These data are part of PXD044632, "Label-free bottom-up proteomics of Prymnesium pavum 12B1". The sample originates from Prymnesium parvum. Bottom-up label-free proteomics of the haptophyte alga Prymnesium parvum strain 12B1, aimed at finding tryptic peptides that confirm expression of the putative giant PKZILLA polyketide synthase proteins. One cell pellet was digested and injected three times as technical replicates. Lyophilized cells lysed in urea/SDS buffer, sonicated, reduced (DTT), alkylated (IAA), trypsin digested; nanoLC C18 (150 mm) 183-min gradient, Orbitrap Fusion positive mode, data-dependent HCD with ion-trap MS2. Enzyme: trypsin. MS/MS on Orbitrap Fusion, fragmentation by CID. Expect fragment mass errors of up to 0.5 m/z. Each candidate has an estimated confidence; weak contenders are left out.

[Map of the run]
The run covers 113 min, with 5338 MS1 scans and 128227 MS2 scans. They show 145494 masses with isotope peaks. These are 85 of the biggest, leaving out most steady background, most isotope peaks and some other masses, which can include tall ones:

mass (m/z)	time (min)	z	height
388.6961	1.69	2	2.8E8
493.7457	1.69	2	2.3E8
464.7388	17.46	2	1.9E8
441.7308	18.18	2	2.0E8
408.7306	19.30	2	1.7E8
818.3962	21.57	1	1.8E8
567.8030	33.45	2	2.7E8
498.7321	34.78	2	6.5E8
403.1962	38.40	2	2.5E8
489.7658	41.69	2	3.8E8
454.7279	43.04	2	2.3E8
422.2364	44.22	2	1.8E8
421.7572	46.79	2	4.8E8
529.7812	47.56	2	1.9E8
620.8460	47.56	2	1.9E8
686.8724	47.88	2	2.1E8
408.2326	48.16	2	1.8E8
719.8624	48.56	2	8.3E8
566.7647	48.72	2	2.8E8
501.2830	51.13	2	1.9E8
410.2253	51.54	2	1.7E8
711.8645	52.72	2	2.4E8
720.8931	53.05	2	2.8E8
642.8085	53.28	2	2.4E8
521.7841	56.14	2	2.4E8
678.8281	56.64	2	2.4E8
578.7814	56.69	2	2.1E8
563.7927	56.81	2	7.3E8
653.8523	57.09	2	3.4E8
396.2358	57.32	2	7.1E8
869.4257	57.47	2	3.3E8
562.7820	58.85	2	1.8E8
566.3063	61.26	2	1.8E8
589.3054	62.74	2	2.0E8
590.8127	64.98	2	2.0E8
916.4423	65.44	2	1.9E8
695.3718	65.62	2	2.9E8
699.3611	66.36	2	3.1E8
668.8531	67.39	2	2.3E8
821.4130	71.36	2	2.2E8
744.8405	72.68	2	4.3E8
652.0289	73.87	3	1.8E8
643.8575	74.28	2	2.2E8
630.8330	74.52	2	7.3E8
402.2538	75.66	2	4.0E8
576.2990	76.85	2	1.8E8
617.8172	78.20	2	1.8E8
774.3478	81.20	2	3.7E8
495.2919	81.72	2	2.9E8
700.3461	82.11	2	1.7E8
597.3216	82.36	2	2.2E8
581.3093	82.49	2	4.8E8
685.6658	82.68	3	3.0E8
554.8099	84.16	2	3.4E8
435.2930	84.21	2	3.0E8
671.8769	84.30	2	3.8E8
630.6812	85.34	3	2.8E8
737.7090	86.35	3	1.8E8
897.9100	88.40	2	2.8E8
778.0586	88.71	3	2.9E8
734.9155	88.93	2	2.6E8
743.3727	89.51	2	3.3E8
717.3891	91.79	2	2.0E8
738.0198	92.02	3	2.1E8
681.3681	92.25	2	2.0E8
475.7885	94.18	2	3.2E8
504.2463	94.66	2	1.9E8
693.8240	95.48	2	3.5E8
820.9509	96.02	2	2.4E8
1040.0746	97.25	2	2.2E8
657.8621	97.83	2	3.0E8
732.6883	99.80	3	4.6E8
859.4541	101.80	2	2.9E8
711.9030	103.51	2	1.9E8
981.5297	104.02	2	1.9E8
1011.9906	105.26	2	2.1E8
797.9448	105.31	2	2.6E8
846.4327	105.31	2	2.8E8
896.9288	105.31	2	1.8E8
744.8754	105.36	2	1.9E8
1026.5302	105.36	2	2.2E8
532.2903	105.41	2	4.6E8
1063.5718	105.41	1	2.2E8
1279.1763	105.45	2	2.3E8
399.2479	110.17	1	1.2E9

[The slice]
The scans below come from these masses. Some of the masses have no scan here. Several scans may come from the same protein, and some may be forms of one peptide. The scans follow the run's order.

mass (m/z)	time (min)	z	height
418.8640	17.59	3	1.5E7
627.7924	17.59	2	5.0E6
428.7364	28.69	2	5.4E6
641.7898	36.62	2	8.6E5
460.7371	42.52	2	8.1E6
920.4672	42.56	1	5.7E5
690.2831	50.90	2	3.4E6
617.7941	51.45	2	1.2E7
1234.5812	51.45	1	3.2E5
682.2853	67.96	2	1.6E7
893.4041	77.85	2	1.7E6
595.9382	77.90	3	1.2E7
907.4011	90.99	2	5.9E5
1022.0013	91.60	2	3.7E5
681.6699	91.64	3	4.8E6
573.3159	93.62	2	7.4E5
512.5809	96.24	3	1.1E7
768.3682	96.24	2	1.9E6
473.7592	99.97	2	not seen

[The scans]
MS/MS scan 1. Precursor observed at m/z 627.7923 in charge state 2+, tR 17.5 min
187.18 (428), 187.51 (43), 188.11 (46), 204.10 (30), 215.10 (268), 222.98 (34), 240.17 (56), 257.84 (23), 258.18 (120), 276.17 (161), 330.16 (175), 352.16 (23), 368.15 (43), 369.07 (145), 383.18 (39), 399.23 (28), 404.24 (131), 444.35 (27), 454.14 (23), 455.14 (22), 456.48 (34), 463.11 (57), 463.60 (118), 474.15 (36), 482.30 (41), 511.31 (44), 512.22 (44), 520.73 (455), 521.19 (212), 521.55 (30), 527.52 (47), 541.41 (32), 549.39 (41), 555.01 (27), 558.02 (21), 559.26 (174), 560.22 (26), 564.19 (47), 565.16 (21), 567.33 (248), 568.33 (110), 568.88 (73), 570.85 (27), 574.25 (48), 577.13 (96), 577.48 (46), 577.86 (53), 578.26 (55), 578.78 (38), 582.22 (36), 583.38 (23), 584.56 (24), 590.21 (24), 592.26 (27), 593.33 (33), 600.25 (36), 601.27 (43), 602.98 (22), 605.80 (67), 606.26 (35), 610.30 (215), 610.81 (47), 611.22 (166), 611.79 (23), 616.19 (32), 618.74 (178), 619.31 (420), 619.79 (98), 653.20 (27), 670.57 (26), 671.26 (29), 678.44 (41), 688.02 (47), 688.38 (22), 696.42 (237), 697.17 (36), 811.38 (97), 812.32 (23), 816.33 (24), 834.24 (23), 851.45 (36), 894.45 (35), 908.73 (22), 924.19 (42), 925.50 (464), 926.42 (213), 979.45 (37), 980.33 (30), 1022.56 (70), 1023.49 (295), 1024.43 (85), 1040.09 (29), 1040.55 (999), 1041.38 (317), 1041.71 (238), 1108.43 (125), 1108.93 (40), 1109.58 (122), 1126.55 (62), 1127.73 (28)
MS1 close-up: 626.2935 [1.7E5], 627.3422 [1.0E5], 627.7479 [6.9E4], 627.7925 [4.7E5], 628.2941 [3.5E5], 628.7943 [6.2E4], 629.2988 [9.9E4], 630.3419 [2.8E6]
Annotation: 276.17 y2, 404.24 y3, 567.33 y4, 696.42 y5, 811.38 y6, 925.50 y7, 1040.55 y8, 520.73 y8^2, 215.10 b2, 330.16 b3, 444.35 b4, 559.26 b5, 688.38 b6, 851.45 b7, 979.45 b8, 1108.43 b9, 258.18 y2-H2O, 678.44 y5-H2O, 1023.49 y8-NH3, 671.26 b6-NH3, 834.24 b7-NH3, 187.18 a2, 618.74 prec-H2O^2, 560.22 b5+i, 568.33 y4+i, 812.32 y6+i, 926.42 y7+i, 1024.43 y8-NH3+i, 1041.38 y8+i
Candidate: TLDNDEYKEK, 99%

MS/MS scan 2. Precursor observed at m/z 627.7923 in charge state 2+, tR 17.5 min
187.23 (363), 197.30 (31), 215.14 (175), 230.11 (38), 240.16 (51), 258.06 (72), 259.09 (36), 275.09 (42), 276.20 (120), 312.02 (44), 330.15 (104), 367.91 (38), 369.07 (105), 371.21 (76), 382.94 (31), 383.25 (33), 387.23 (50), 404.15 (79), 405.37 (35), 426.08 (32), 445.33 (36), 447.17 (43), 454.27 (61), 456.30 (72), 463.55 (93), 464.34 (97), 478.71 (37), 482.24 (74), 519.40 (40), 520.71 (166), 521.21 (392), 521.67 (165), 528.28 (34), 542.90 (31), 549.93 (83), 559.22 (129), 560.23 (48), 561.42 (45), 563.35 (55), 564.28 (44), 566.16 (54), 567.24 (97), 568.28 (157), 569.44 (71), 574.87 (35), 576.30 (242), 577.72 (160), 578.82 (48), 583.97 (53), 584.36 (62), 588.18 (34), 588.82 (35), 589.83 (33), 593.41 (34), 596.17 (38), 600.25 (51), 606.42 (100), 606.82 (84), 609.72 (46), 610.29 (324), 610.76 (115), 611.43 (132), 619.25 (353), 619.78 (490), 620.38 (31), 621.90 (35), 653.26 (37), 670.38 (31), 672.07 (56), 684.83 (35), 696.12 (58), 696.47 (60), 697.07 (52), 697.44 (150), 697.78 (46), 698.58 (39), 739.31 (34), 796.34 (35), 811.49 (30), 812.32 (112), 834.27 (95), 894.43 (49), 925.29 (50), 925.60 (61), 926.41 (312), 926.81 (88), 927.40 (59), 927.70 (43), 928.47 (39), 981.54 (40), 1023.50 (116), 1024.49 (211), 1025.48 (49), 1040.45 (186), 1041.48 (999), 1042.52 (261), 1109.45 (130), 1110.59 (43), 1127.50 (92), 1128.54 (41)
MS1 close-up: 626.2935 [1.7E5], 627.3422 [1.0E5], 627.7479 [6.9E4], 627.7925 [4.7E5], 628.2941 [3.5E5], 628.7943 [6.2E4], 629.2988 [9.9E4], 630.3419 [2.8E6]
Same precursor as scan 1 and at about the same time. Recurring here: scan 1's b5, y2, y3, y4, y5, y6, y8 and y8^2.
Annotation: 276.20 y2, 404.15 y3, 567.24 y4, 696.47 y5, 811.49 y6, 463.55 y7^2, 1040.45 y8, 521.21 y8^2, 215.14 b2, 330.15 b3, 559.22 b5, 387.23 y3-NH3, 1023.50 y8-NH3, 670.38 b6-H2O, 834.27 b7-NH3, 187.23 a2, 619.25 prec-H2O^2, 560.23 b5+i
Candidate: TLDNDEYKEK, 99%

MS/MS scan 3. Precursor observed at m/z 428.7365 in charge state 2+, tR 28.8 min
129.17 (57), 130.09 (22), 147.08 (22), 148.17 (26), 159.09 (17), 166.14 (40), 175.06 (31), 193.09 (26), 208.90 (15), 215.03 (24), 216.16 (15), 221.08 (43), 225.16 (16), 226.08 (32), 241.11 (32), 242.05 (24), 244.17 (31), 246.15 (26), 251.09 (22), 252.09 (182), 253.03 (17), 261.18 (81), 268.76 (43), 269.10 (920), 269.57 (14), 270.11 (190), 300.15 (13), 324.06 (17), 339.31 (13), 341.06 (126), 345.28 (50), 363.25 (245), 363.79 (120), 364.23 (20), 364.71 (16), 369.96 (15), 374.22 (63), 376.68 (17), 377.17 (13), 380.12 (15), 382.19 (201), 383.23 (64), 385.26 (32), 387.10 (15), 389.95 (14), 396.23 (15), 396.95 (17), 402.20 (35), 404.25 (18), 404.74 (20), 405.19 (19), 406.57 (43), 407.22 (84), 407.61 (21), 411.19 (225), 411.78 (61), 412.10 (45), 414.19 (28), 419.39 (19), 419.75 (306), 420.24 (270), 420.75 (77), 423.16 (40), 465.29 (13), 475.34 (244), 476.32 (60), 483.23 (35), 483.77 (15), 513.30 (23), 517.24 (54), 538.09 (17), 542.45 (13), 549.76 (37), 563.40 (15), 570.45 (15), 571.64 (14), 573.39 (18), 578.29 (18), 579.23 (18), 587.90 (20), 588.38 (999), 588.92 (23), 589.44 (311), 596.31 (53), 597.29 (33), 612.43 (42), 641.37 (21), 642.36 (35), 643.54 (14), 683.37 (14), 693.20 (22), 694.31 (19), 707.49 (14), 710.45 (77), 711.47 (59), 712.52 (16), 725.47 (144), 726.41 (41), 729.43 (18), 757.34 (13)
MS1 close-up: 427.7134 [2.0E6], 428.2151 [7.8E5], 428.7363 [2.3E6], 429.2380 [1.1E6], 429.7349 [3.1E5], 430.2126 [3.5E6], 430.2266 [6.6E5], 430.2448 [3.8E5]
Annotation: 147.08 y1, 261.18 y2, 374.22 y3, 475.34 y4, 588.38 y5, 725.47 y6, 363.25 y6^2, 269.10 b2, 382.19 b3, 483.23 b4, 596.31 b5, 710.45 b6, 129.17 y1-H2O, 244.17 y2-NH3, 251.09 b2-H2O, 252.09 b2-NH3, 241.11 a2, 419.75 prec-H2O^2, 383.23 b3+i, 476.32 y4+i, 726.41 y6+i
Candidate: MHITLNK, 99%

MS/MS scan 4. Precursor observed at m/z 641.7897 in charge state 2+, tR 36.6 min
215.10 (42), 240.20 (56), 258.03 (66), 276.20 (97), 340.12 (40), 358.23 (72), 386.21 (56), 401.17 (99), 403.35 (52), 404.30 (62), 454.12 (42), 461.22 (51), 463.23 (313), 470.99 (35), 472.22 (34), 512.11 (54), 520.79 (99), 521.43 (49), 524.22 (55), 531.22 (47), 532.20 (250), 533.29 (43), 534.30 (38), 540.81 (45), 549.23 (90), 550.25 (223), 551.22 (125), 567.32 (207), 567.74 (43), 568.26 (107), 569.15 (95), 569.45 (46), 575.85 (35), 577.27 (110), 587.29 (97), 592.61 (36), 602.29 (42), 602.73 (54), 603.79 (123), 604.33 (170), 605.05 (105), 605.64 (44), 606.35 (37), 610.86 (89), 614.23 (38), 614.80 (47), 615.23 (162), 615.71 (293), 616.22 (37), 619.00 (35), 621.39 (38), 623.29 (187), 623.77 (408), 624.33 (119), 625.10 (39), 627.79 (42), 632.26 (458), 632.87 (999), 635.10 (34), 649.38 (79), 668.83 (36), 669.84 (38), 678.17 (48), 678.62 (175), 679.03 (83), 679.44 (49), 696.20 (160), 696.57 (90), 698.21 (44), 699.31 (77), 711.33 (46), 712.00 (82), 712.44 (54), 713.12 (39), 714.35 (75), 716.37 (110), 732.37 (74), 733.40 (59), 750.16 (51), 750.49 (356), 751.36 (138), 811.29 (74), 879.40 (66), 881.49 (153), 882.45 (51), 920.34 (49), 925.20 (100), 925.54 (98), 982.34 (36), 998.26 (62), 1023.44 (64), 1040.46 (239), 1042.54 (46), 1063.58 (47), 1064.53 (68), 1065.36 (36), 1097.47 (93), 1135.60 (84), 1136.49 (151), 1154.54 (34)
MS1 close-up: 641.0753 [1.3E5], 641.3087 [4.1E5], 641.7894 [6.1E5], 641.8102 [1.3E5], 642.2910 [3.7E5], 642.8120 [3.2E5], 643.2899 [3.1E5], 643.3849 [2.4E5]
Compared with scan 1, this peptide measures about 27.99 Da heavier. Shared peaks include that scan's y2, y3, y4, y7, y8 and y8^2. Moved by the same mass: that scan's b3 to 358.23, b4 to 472.22, b5 to 587.29, b6 to 716.37, b7 to 879.40.
Annotation: 276.20 y2, 404.30 y3, 567.32 y4, 925.54 y7, 463.23 y7^2, 1040.46 y8, 520.79 y8^2, 577.27 y9^2, 358.23 b3, 472.22 b4, 587.29 b5, 716.37 b6, 879.40 b7, 1136.49 b9, 386.21 y3-H2O, 549.23 y4-H2O, 550.25 y4-NH3, 1023.44 y8-NH3, 340.12 b3-H2O, 698.21 b6-H2O, 699.31 b6-NH3, 215.10 a2, 632.87 prec-H2O^2
Candidate: [+27.9949]-TLDNDEYKEK, 90%

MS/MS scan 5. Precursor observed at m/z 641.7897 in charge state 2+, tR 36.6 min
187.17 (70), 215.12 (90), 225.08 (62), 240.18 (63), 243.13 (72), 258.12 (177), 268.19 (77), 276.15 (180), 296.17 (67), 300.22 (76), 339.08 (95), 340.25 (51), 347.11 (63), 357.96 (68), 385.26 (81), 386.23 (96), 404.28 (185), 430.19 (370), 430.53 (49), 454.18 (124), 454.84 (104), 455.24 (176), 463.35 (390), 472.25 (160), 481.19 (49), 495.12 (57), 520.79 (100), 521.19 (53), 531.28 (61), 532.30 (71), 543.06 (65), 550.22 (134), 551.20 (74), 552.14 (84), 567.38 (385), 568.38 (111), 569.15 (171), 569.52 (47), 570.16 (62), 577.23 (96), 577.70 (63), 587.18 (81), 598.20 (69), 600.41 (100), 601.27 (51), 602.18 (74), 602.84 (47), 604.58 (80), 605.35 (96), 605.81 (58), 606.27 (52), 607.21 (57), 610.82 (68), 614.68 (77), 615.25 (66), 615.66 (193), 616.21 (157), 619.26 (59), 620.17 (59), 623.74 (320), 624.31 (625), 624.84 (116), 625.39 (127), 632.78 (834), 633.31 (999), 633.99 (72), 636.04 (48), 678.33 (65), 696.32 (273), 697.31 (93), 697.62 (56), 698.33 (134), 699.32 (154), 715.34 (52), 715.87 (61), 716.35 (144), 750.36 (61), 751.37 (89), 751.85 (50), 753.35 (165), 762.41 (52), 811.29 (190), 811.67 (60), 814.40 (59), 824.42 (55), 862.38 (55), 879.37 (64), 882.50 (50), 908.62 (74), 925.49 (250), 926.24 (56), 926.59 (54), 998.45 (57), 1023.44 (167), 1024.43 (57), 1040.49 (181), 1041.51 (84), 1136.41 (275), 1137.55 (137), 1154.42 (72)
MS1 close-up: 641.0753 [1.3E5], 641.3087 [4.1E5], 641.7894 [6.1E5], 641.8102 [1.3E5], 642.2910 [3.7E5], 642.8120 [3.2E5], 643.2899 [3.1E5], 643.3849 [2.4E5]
The same precursor as scan 4 and at about the same time. Recurring here: scan 4's y2, y3, y4, y7, y7^2, y8, y8^2 and y9^2.
Annotation: 276.15 y2, 404.28 y3, 567.38 y4, 696.32 y5, 811.29 y6, 925.49 y7, 463.35 y7^2, 1040.49 y8, 520.79 y8^2, 577.23 y9^2, 243.13 b2, 472.25 b4, 587.18 b5, 716.35 b6, 879.37 b7, 258.12 y2-H2O, 386.23 y3-H2O, 678.33 y5-H2O, 1023.44 y8-NH3, 225.08 b2-H2O, 454.18 b4-H2O, 455.24 b4-NH3, 698.33 b6-H2O, 699.32 b6-NH3, 862.38 b7-NH3, 215.12 a2, 632.78 prec-H2O^2, 568.38 y4+i, 697.31 y5+i, 1024.43 y8-NH3+i, 1041.51 y8+i
Candidate: [+27.9949]-TLDNDEYKEK, 90%

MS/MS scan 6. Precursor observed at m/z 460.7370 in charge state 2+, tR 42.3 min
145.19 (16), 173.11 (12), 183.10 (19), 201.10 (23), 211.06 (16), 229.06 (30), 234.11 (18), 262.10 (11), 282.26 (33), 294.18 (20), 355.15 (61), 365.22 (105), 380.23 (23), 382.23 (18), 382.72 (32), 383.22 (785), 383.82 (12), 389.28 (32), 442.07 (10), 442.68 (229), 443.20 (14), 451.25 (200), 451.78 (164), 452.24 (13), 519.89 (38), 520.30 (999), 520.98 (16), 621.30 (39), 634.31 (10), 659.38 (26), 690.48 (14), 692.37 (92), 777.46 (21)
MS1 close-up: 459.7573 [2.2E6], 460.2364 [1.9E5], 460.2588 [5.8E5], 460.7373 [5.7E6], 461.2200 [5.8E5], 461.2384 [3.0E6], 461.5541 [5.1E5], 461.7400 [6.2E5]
Annotation: 294.18 y2, 520.30 y4, 621.30 y5, 692.37 y6, 229.06 b2, 282.26 b3-H2O, 383.22 b4-H2O, 201.10 a2, 451.25 prec-H2O^2
Candidate: EVATPEFK, 98%

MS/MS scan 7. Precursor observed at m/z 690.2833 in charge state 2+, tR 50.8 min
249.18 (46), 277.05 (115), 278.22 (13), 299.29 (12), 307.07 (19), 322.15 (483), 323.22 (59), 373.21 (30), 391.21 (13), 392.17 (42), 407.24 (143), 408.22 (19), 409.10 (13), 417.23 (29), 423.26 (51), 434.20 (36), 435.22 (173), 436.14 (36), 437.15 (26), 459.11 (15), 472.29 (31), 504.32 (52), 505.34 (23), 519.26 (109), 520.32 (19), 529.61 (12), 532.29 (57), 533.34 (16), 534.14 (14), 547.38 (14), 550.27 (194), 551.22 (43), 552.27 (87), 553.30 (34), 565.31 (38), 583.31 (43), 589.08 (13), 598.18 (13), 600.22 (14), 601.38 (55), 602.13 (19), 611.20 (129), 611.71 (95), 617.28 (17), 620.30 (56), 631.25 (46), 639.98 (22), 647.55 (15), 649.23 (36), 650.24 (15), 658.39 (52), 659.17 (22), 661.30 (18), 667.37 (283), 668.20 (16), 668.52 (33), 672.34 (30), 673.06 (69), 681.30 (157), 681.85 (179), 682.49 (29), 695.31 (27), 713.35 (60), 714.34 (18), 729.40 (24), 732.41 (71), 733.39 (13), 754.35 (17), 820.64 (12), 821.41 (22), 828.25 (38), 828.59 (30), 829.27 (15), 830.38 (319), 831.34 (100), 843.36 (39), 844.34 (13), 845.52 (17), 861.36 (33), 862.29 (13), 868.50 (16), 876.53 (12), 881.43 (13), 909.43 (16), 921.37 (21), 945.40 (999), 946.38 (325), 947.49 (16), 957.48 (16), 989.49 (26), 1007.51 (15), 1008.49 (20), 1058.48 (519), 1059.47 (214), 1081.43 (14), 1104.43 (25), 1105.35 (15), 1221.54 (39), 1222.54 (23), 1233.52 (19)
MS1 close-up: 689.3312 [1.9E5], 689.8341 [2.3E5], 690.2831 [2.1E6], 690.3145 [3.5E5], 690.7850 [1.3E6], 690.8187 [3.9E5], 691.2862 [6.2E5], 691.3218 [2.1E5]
Annotation: 423.26 y3, 552.27 y4, 667.37 y5, 830.38 y6, 945.40 y7, 1058.48 y8, 1221.54 y9, 611.20 y9^2, 639.98 y10^2, 322.15 b3, 435.22 b4, 550.27 b5, 713.35 b6, 828.25 b7, 1104.43 b9, 649.23 y5-H2O, 417.23 b4-H2O, 532.29 b5-H2O, 695.31 b6-H2O, 407.24 a4, 681.30 prec-H2O^2, 436.14 b4+i, 533.34 b5-H2O+i, 551.22 b5+i, 553.30 y4+i, 668.20 y5+i, 714.34 b6+i, 831.34 y6+i, 946.38 y7+i, 1059.47 y8+i, 1105.35 b9+i, 1222.54 y9+i
Candidate: TGYIDYDEM[+15.9949]EK, 99%

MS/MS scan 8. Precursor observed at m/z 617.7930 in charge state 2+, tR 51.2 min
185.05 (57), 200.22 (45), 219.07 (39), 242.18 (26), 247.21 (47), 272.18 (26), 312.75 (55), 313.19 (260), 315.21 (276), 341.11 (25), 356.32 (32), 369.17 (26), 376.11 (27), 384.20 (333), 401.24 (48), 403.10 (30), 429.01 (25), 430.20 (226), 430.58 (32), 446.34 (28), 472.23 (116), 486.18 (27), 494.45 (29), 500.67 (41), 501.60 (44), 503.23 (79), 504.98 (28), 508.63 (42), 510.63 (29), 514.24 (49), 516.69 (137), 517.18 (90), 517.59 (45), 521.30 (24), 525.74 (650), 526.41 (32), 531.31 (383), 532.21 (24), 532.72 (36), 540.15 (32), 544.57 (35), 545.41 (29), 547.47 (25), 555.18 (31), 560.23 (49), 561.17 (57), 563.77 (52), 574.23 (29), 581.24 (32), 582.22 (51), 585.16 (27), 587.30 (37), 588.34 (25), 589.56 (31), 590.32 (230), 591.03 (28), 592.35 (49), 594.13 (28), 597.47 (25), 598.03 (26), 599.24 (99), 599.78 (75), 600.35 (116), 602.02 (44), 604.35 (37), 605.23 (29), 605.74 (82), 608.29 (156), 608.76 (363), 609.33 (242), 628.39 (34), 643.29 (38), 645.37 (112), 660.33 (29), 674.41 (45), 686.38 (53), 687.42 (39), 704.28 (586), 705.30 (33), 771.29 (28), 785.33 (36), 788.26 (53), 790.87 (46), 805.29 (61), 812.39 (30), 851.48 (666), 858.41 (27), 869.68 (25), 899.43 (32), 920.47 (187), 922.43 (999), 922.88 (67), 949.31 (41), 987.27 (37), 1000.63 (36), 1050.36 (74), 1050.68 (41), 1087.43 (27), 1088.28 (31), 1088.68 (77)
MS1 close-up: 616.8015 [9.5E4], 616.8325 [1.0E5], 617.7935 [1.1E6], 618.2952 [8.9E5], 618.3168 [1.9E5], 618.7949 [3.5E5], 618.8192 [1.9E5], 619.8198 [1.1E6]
Annotation: 315.21 y3, 430.20 y4, 590.32 y5, 704.28 y6, 851.48 y7, 922.43 y8, 525.74 y9^2, 185.05 b2, 313.19 b3, 384.20 b4, 531.31 b5, 645.37 b6, 805.29 b7, 920.47 b8, 686.38 y6-H2O, 516.69 y9-H2O^2, 514.24 b5-NH3, 628.39 b6-NH3, 356.32 a4, 608.76 prec-H2O^2, 532.21 b5+i, 705.30 y6+i
Candidate: ALQAFNC[+57.0215]DPAK, 99%

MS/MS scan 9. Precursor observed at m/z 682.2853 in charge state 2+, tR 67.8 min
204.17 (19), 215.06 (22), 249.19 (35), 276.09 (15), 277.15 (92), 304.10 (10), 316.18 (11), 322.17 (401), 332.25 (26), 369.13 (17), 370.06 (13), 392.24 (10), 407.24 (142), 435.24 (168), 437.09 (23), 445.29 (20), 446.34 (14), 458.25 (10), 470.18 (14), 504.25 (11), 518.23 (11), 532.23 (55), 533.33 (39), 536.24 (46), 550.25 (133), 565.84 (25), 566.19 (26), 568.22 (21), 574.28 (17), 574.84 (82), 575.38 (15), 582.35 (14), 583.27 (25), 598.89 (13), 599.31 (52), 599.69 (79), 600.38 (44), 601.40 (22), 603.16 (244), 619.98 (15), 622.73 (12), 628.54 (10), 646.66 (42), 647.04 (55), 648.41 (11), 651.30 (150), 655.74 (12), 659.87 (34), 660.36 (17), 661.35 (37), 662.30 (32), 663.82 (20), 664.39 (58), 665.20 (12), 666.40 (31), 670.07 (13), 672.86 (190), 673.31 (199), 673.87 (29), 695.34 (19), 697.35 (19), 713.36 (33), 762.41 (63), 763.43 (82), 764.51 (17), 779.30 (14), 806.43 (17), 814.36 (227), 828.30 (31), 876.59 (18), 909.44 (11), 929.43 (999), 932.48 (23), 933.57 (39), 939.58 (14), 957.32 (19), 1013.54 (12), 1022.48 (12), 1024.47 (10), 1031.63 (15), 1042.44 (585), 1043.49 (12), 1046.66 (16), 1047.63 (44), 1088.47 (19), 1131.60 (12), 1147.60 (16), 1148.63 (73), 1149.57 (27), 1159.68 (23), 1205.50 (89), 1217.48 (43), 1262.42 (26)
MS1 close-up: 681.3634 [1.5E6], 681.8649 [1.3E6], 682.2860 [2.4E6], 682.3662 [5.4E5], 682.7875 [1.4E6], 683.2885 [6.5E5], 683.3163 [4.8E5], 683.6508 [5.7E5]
Compared with scan 7, this peptide measures about 16.00 Da lighter. Shared peaks include that scan's b3, b4, b5, b6 and b7. Shifted by that mass: scan 7's y3 to 407.24, y4 to 536.24, y5 to 651.30, y6 to 814.36, y7 to 929.43.
Annotation: 407.24 y3, 536.24 y4, 651.30 y5, 814.36 y6, 929.43 y7, 1042.44 y8, 1205.50 y9, 603.16 y9^2, 322.17 b3, 435.24 b4, 550.25 b5, 713.36 b6, 828.30 b7, 1217.48 b10, 532.23 b5-H2O, 673.31 prec-H2O^2, 1043.49 y8+i
Candidate: TGYIDYDEMEK, 99%

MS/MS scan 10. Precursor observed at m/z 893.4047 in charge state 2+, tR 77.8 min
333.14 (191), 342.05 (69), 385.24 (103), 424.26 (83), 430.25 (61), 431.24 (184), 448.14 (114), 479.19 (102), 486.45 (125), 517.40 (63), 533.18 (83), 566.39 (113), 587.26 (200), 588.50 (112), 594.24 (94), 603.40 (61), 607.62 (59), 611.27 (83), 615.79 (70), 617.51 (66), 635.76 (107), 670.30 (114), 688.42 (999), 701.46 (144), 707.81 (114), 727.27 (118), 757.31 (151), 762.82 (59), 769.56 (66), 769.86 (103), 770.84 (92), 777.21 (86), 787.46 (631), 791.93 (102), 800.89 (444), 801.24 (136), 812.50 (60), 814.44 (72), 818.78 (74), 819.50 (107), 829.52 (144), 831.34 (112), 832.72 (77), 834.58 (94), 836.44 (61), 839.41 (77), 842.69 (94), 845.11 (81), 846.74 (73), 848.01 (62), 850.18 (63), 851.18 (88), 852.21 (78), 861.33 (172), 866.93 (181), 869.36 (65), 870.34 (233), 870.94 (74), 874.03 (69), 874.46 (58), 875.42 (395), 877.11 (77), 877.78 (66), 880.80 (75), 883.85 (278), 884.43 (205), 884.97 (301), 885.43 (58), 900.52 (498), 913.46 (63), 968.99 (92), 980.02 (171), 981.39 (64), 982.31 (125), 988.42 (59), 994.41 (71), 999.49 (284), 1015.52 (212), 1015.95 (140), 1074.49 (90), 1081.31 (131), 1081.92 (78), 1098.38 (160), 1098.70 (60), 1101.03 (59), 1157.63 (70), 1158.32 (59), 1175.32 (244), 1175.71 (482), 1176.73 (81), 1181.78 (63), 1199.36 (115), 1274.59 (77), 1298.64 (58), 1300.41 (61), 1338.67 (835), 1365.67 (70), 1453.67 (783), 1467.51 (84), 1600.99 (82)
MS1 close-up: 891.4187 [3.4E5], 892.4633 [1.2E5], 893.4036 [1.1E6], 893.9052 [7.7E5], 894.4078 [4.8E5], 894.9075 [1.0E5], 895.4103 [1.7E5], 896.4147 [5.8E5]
Annotation: 385.24 y3, 587.26 y5, 688.42 y6, 787.46 y7, 900.52 y8, 1015.52 y9, 1175.71 y10, 1338.67 y11, 1453.67 y12, 727.27 y12^2, 800.89 y13^2, 836.44 y14^2, 333.14 b3, 448.14 b4, 611.27 b5, 999.49 b8, 1098.38 b9, 1199.36 b10, 769.56 y7-H2O, 1157.63 y10-H2O, 430.25 b4-H2O, 431.24 b4-NH3, 594.24 b5-NH3, 869.36 b7-NH3, 981.39 b8-H2O, 982.31 b8-NH3, 670.30 y6-H2O or y11^2, 884.43 prec-H2O^2, 1176.73 y10+i
Candidate: NAFDYC[+57.0215]DIVTTTTHK, 99%

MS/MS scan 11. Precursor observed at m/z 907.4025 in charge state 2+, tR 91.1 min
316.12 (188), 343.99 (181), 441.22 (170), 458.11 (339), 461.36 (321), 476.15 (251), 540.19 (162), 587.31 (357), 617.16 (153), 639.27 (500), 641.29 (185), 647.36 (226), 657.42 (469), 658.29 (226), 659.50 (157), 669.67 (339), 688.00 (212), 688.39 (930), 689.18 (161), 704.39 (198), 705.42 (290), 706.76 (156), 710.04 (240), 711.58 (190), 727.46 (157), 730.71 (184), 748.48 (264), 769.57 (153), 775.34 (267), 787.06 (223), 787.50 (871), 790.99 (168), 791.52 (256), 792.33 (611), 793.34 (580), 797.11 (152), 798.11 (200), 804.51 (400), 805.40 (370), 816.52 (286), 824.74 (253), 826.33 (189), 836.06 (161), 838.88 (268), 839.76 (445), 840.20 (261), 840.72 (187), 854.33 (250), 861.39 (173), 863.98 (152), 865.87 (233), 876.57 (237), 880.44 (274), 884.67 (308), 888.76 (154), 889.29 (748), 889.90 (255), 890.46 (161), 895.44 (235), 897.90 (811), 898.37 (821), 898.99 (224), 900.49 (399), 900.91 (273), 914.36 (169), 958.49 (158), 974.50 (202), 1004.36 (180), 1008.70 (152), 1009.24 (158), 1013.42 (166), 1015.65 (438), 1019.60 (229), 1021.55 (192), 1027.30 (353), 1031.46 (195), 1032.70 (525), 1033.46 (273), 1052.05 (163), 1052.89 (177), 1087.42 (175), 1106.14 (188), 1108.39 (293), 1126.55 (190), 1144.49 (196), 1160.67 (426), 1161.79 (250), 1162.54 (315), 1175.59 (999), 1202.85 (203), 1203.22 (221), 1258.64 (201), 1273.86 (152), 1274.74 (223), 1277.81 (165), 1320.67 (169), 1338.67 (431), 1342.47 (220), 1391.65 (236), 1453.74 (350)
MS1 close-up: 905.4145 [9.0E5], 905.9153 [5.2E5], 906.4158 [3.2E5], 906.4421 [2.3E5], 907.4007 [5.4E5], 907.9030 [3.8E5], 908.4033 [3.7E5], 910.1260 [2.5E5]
Relative to scan 10, the neutral mass is about 28.00 Da heavier. Recurring here: that scan's y6, y7, y8, y9, y10, y11, y12 and y12^2. Shifted by that mass: that scan's b4 to 476.15, b5 to 639.27, b8 to 1027.30, b9 to 1126.55.
Annotation: 587.31 y5, 688.39 y6, 787.50 y7, 900.49 y8, 1015.65 y9, 1175.59 y10, 1338.67 y11, 1453.74 y12, 727.46 y12^2, 476.15 b4, 639.27 b5, 914.36 b7, 1027.30 b8, 1126.55 b9, 1320.67 y11-H2O, 458.11 b4-H2O, 1108.39 b9-H2O, 898.37 prec-H2O^2
Candidate: [+27.9949]-NAFDYC[+57.0215]DIVTTTTHK, 85% / none of these, 15%

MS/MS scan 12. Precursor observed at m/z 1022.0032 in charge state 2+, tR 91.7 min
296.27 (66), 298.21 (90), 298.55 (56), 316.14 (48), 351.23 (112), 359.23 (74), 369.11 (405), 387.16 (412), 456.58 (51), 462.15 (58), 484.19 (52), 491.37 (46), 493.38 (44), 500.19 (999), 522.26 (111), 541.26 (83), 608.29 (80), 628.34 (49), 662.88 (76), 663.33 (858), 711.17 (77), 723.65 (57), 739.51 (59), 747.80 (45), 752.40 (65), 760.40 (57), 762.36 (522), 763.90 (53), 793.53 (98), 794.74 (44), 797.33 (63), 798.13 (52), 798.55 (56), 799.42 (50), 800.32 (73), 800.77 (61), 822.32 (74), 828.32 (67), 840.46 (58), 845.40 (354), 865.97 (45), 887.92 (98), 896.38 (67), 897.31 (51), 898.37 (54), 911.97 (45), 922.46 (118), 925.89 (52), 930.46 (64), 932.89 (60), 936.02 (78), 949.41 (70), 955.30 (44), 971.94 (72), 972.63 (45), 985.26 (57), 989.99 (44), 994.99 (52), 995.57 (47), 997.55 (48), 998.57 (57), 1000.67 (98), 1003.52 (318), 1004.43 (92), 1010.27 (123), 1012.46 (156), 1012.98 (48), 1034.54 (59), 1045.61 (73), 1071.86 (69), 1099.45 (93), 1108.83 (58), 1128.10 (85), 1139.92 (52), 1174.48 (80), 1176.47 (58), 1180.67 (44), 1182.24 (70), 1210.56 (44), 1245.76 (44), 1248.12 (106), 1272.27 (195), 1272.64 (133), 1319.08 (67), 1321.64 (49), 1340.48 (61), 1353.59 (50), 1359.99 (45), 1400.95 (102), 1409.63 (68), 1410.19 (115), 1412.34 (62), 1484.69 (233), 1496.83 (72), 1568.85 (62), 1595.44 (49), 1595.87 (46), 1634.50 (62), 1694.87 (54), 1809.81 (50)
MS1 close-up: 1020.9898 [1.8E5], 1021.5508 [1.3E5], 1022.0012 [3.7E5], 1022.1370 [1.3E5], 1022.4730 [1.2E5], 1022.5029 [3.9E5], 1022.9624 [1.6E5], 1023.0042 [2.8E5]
Annotation: 845.40 y7, 1045.61 y9, 1174.48 y10, 1321.64 y11, 1484.69 y12, 359.23 b4, 998.57 b9, 1595.87 b14, 1694.87 b15, 1809.81 b16, 828.32 y7-NH3, 541.26 b6-H2O, 1180.67 b11-H2O
Candidate: VSATSIYFESLPYHVDSK, 90%

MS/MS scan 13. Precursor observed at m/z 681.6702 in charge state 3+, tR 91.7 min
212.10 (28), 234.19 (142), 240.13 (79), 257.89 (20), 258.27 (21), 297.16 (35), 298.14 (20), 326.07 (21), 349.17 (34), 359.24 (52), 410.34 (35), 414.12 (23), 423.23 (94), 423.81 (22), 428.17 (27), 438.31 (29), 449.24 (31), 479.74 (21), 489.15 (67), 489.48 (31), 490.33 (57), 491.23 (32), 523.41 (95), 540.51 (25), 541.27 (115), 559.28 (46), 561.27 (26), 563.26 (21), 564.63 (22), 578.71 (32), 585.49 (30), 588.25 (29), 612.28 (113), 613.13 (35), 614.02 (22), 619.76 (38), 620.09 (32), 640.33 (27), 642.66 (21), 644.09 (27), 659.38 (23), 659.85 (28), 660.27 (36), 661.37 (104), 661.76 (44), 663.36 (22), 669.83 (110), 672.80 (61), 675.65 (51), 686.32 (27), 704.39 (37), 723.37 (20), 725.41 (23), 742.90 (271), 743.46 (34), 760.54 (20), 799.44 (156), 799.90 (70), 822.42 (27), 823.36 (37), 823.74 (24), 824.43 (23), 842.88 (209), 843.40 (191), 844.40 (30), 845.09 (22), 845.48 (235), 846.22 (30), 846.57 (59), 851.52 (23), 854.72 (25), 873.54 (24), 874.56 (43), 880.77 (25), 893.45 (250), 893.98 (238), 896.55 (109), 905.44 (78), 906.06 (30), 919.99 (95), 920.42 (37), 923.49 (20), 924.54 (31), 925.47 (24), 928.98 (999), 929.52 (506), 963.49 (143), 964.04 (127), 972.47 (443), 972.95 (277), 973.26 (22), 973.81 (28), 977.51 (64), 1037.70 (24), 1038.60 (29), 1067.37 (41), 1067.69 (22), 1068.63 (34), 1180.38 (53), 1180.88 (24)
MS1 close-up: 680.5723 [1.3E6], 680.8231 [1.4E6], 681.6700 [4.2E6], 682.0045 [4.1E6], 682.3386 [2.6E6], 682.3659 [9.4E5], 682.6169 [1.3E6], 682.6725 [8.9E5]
Annotation: 234.19 y2, 349.17 y3, 845.48 y7, 423.23 y7^2, 523.41 y9^2, 661.37 y11^2, 742.90 y12^2, 799.44 y13^2, 842.88 y14^2, 893.45 y15^2, 928.98 y16^2, 972.47 y17^2, 258.27 b3, 359.24 b4, 559.28 b6, 919.99 y16-H2O^2, 963.49 y17-H2O^2, 541.27 b6-H2O, 896.55 b16-H2O^2
Candidate: VSATSIYFESLPYHVDSK, 99%

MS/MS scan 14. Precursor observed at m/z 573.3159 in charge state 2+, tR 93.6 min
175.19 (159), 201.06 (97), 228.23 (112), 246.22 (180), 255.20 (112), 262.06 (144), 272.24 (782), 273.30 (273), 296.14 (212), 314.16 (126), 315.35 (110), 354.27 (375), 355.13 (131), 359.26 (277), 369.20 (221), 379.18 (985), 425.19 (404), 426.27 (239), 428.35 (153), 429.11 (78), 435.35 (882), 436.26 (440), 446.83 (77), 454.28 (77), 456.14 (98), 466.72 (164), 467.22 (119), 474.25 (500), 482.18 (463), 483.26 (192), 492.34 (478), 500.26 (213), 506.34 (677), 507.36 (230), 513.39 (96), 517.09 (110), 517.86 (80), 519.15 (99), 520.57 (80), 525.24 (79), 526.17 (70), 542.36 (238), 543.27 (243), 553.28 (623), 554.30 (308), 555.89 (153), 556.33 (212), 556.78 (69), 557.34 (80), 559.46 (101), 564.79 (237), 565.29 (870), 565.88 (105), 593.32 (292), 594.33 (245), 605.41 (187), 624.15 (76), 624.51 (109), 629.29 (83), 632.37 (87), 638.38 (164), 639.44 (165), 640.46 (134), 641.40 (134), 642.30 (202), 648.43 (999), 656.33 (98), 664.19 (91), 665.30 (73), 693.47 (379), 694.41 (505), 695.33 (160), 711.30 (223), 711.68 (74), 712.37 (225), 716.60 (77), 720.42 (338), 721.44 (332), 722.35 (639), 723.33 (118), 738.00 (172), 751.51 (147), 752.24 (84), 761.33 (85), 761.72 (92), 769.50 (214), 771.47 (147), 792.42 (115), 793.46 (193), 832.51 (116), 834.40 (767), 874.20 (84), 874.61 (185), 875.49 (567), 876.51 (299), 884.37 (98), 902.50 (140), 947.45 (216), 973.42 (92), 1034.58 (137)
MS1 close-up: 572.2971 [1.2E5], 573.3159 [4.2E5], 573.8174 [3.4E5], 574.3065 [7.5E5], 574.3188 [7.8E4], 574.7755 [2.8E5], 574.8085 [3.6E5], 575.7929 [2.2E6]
Annotation: 175.19 y1, 272.24 y2, 435.35 y3, 506.34 y4, 593.32 y5, 664.19 y6, 792.42 y8, 255.20 b2, 354.27 b3, 425.19 b4, 482.18 b5, 553.28 b6, 711.30 b8, 693.47 b8-H2O, 454.28 a5, 525.24 a6, 355.13 b3+i, 483.26 b5+i, 507.36 y4+i, 554.30 b6+i
Candidate: [+27.9949]-LIVAGASAYPR, 90%

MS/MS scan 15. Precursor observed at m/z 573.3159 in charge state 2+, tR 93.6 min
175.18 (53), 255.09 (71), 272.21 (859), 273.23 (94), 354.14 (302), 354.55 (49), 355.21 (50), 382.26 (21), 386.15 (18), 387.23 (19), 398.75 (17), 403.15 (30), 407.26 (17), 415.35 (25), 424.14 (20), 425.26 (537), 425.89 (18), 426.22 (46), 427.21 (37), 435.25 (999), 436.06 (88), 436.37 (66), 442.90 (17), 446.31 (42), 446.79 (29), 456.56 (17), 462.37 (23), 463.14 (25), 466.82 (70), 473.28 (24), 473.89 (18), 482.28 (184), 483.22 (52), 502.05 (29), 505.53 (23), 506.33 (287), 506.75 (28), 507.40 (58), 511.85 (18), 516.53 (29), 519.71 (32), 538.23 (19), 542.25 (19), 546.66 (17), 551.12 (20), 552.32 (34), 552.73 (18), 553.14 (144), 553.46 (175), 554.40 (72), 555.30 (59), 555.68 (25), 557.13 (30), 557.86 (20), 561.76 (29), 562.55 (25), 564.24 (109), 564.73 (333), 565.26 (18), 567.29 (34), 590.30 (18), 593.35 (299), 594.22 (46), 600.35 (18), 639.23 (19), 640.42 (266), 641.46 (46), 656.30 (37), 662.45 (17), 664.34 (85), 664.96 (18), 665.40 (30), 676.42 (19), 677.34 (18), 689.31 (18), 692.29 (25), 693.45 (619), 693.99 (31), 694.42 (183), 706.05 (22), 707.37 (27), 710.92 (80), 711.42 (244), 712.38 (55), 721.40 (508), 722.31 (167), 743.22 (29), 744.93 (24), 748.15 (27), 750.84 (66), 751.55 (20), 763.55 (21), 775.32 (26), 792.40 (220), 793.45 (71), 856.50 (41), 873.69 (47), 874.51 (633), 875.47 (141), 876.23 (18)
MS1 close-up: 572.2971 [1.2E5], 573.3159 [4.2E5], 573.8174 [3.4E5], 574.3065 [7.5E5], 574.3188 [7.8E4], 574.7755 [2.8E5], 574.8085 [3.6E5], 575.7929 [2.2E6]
The same precursor as scan 14 and at about the same time. Shared peaks include scan 14's b8, y1, y2, y3, y4, y5, y6 and y8.
Annotation: 175.18 y1, 272.21 y2, 435.25 y3, 506.33 y4, 593.35 y5, 664.34 y6, 721.40 y7, 792.40 y8, 354.14 b3, 425.26 b4, 482.28 b5, 553.46 b6, 640.42 b7, 711.42 b8, 874.51 b9, 693.45 b8-H2O, 856.50 b9-H2O, 564.73 prec-H2O^2, 436.06 y3+i, 483.22 b5+i, 554.40 b6+i, 594.22 y5+i, 641.46 b7+i, 712.38 b8+i, 722.31 y7+i, 793.45 y8+i, 875.47 b9+i
Candidate: [+27.9949]-LIVAGASAYPR, 90%

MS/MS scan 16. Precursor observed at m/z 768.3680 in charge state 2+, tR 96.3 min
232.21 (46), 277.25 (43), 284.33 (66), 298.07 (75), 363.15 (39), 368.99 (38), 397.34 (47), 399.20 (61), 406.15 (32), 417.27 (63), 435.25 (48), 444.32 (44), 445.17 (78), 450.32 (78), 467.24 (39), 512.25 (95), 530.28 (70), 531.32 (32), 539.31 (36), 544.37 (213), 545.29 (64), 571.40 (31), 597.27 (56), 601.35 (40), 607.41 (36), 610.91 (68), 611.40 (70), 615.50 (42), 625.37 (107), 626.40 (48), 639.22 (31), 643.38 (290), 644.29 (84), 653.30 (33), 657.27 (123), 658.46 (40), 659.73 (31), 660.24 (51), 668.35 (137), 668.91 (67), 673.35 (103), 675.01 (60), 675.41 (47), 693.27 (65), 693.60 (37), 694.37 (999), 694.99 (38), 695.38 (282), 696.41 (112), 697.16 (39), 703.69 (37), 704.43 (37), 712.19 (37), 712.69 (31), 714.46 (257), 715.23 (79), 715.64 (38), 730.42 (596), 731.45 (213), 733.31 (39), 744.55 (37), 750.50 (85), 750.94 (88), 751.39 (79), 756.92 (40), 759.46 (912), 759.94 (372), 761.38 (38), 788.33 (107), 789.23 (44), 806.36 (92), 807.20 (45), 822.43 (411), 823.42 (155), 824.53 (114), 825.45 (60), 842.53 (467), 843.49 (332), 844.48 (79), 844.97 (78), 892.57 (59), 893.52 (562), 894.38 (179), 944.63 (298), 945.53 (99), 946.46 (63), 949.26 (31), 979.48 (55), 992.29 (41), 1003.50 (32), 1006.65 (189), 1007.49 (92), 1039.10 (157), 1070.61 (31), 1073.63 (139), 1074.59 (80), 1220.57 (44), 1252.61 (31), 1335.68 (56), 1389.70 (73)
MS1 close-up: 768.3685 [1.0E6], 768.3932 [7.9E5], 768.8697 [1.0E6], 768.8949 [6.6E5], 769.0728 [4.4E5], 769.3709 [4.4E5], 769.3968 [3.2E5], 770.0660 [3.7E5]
Annotation: 284.33 y2, 397.34 y3, 544.37 y4, 673.35 y5, 730.42 y6, 843.49 y7, 944.63 y8, 1073.63 y9, 1335.68 y11, 668.35 y11^2, 693.27 b6, 806.36 b7, 1252.61 b11, 298.07 b3-H2O, 445.17 b4-H2O, 788.33 b7-H2O, 435.25 a4, 759.46 prec-H2O^2, 545.29 y4+i, 731.45 y6+i, 789.23 b7-H2O+i, 807.20 b7+i, 844.48 y7+i, 945.53 y8+i, 1074.59 y9+i
Candidate: EADFETIGEFLHK, 99%

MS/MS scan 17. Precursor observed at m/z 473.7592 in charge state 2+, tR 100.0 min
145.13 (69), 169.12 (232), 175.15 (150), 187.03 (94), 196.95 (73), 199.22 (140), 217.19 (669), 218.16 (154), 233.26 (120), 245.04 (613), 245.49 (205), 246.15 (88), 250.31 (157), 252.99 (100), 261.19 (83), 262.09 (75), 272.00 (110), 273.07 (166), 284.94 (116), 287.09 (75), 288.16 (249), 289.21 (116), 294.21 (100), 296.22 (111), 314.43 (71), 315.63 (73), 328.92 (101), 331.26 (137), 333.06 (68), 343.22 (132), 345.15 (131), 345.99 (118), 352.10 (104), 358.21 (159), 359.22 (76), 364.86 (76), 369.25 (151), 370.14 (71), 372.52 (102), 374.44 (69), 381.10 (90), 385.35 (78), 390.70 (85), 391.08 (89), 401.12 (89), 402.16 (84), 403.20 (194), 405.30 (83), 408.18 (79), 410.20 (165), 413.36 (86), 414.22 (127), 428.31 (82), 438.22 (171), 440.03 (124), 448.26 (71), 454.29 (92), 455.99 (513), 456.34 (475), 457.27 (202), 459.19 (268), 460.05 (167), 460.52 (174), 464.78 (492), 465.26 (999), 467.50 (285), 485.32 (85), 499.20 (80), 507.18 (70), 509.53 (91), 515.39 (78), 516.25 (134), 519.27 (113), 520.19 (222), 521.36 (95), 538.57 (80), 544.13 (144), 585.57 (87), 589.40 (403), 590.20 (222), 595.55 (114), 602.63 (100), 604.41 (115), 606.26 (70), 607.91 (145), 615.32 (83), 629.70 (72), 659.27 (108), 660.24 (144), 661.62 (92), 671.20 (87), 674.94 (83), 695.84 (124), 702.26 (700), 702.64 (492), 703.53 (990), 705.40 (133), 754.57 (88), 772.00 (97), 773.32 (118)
Annotation: 175.15 y1, 288.16 y2, 403.20 y3, 589.40 y4, 702.26 y5, 245.04 b2, 358.21 b3, 659.27 b5, 385.35 y3-H2O, 217.19 a2, 464.78 prec-H2O^2
Candidate: LMLWDLR, 75% / LMIWDLR, 20%
I/L variants: identical fragment masses.

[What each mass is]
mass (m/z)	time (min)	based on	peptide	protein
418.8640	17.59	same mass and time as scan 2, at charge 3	TLDNDEYKEK	Serine hydroxymethyltransferase (A0AB34J648)
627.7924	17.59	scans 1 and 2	TLDNDEYKEK	Serine hydroxymethyltransferase (A0AB34J648)
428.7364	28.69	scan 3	MHITLNK	Serine hydroxymethyltransferase (A0AB34J648)
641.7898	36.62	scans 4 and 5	[+27.9949]-TLDNDEYKEK	Serine hydroxymethyltransferase (A0AB34J648)
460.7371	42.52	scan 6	EVATPEFK	Serine hydroxymethyltransferase (A0AB34J648)
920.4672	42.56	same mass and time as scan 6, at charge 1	EVATPEFK	Serine hydroxymethyltransferase (A0AB34J648)
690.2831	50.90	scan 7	TGYIDYDEM[+15.9949]EK	Serine hydroxymethyltransferase (A0AB34J648)
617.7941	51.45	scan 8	ALQAFNC[+57.0215]DPAK	Serine hydroxymethyltransferase (A0AB34J648)
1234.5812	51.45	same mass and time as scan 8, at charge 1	ALQAFNC[+57.0215]DPAK	Serine hydroxymethyltransferase (A0AB34J648)
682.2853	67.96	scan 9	TGYIDYDEMEK	Serine hydroxymethyltransferase (A0AB34J648)
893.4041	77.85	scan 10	NAFDYC[+57.0215]DIVTTTTHK	Serine hydroxymethyltransferase (A0AB34J648)
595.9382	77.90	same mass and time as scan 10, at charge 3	NAFDYC[+57.0215]DIVTTTTHK	Serine hydroxymethyltransferase (A0AB34J648)
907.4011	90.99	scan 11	[+27.9949]-NAFDYC[+57.0215]DIVTTTTHK	Serine hydroxymethyltransferase (A0AB34J648)
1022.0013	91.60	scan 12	VSATSIYFESLPYHVDSK	Serine hydroxymethyltransferase (A0AB34J648)
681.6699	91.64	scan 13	VSATSIYFESLPYHVDSK	Serine hydroxymethyltransferase (A0AB34J648)
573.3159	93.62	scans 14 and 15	[+27.9949]-LIVAGASAYPR	Serine hydroxymethyltransferase (A0AB34J648)
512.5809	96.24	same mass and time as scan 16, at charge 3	EADFETIGEFLHK	Serine hydroxymethyltransferase (A0AB34J648)
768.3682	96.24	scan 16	EADFETIGEFLHK	Serine hydroxymethyltransferase (A0AB34J648)
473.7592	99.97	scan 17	LMLWDLR (I or L uncertain)	Serine hydroxymethyltransferase (A0AB34J648)

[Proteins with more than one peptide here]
- Scans 1, 2, 3, 4, 5, 6, 7, 8, 9, 10, 11, 12, 13, 14, 15, 16 and 17: 10 peptides of Serine hydroxymethyltransferase (AB1Y20_004229, A0AB34J648). These scans cover residues 106-116, 166-194, 203-213, 249-263, 318-325, 358-364, 380-386, 415-427 and 449-458 of its 478 residues.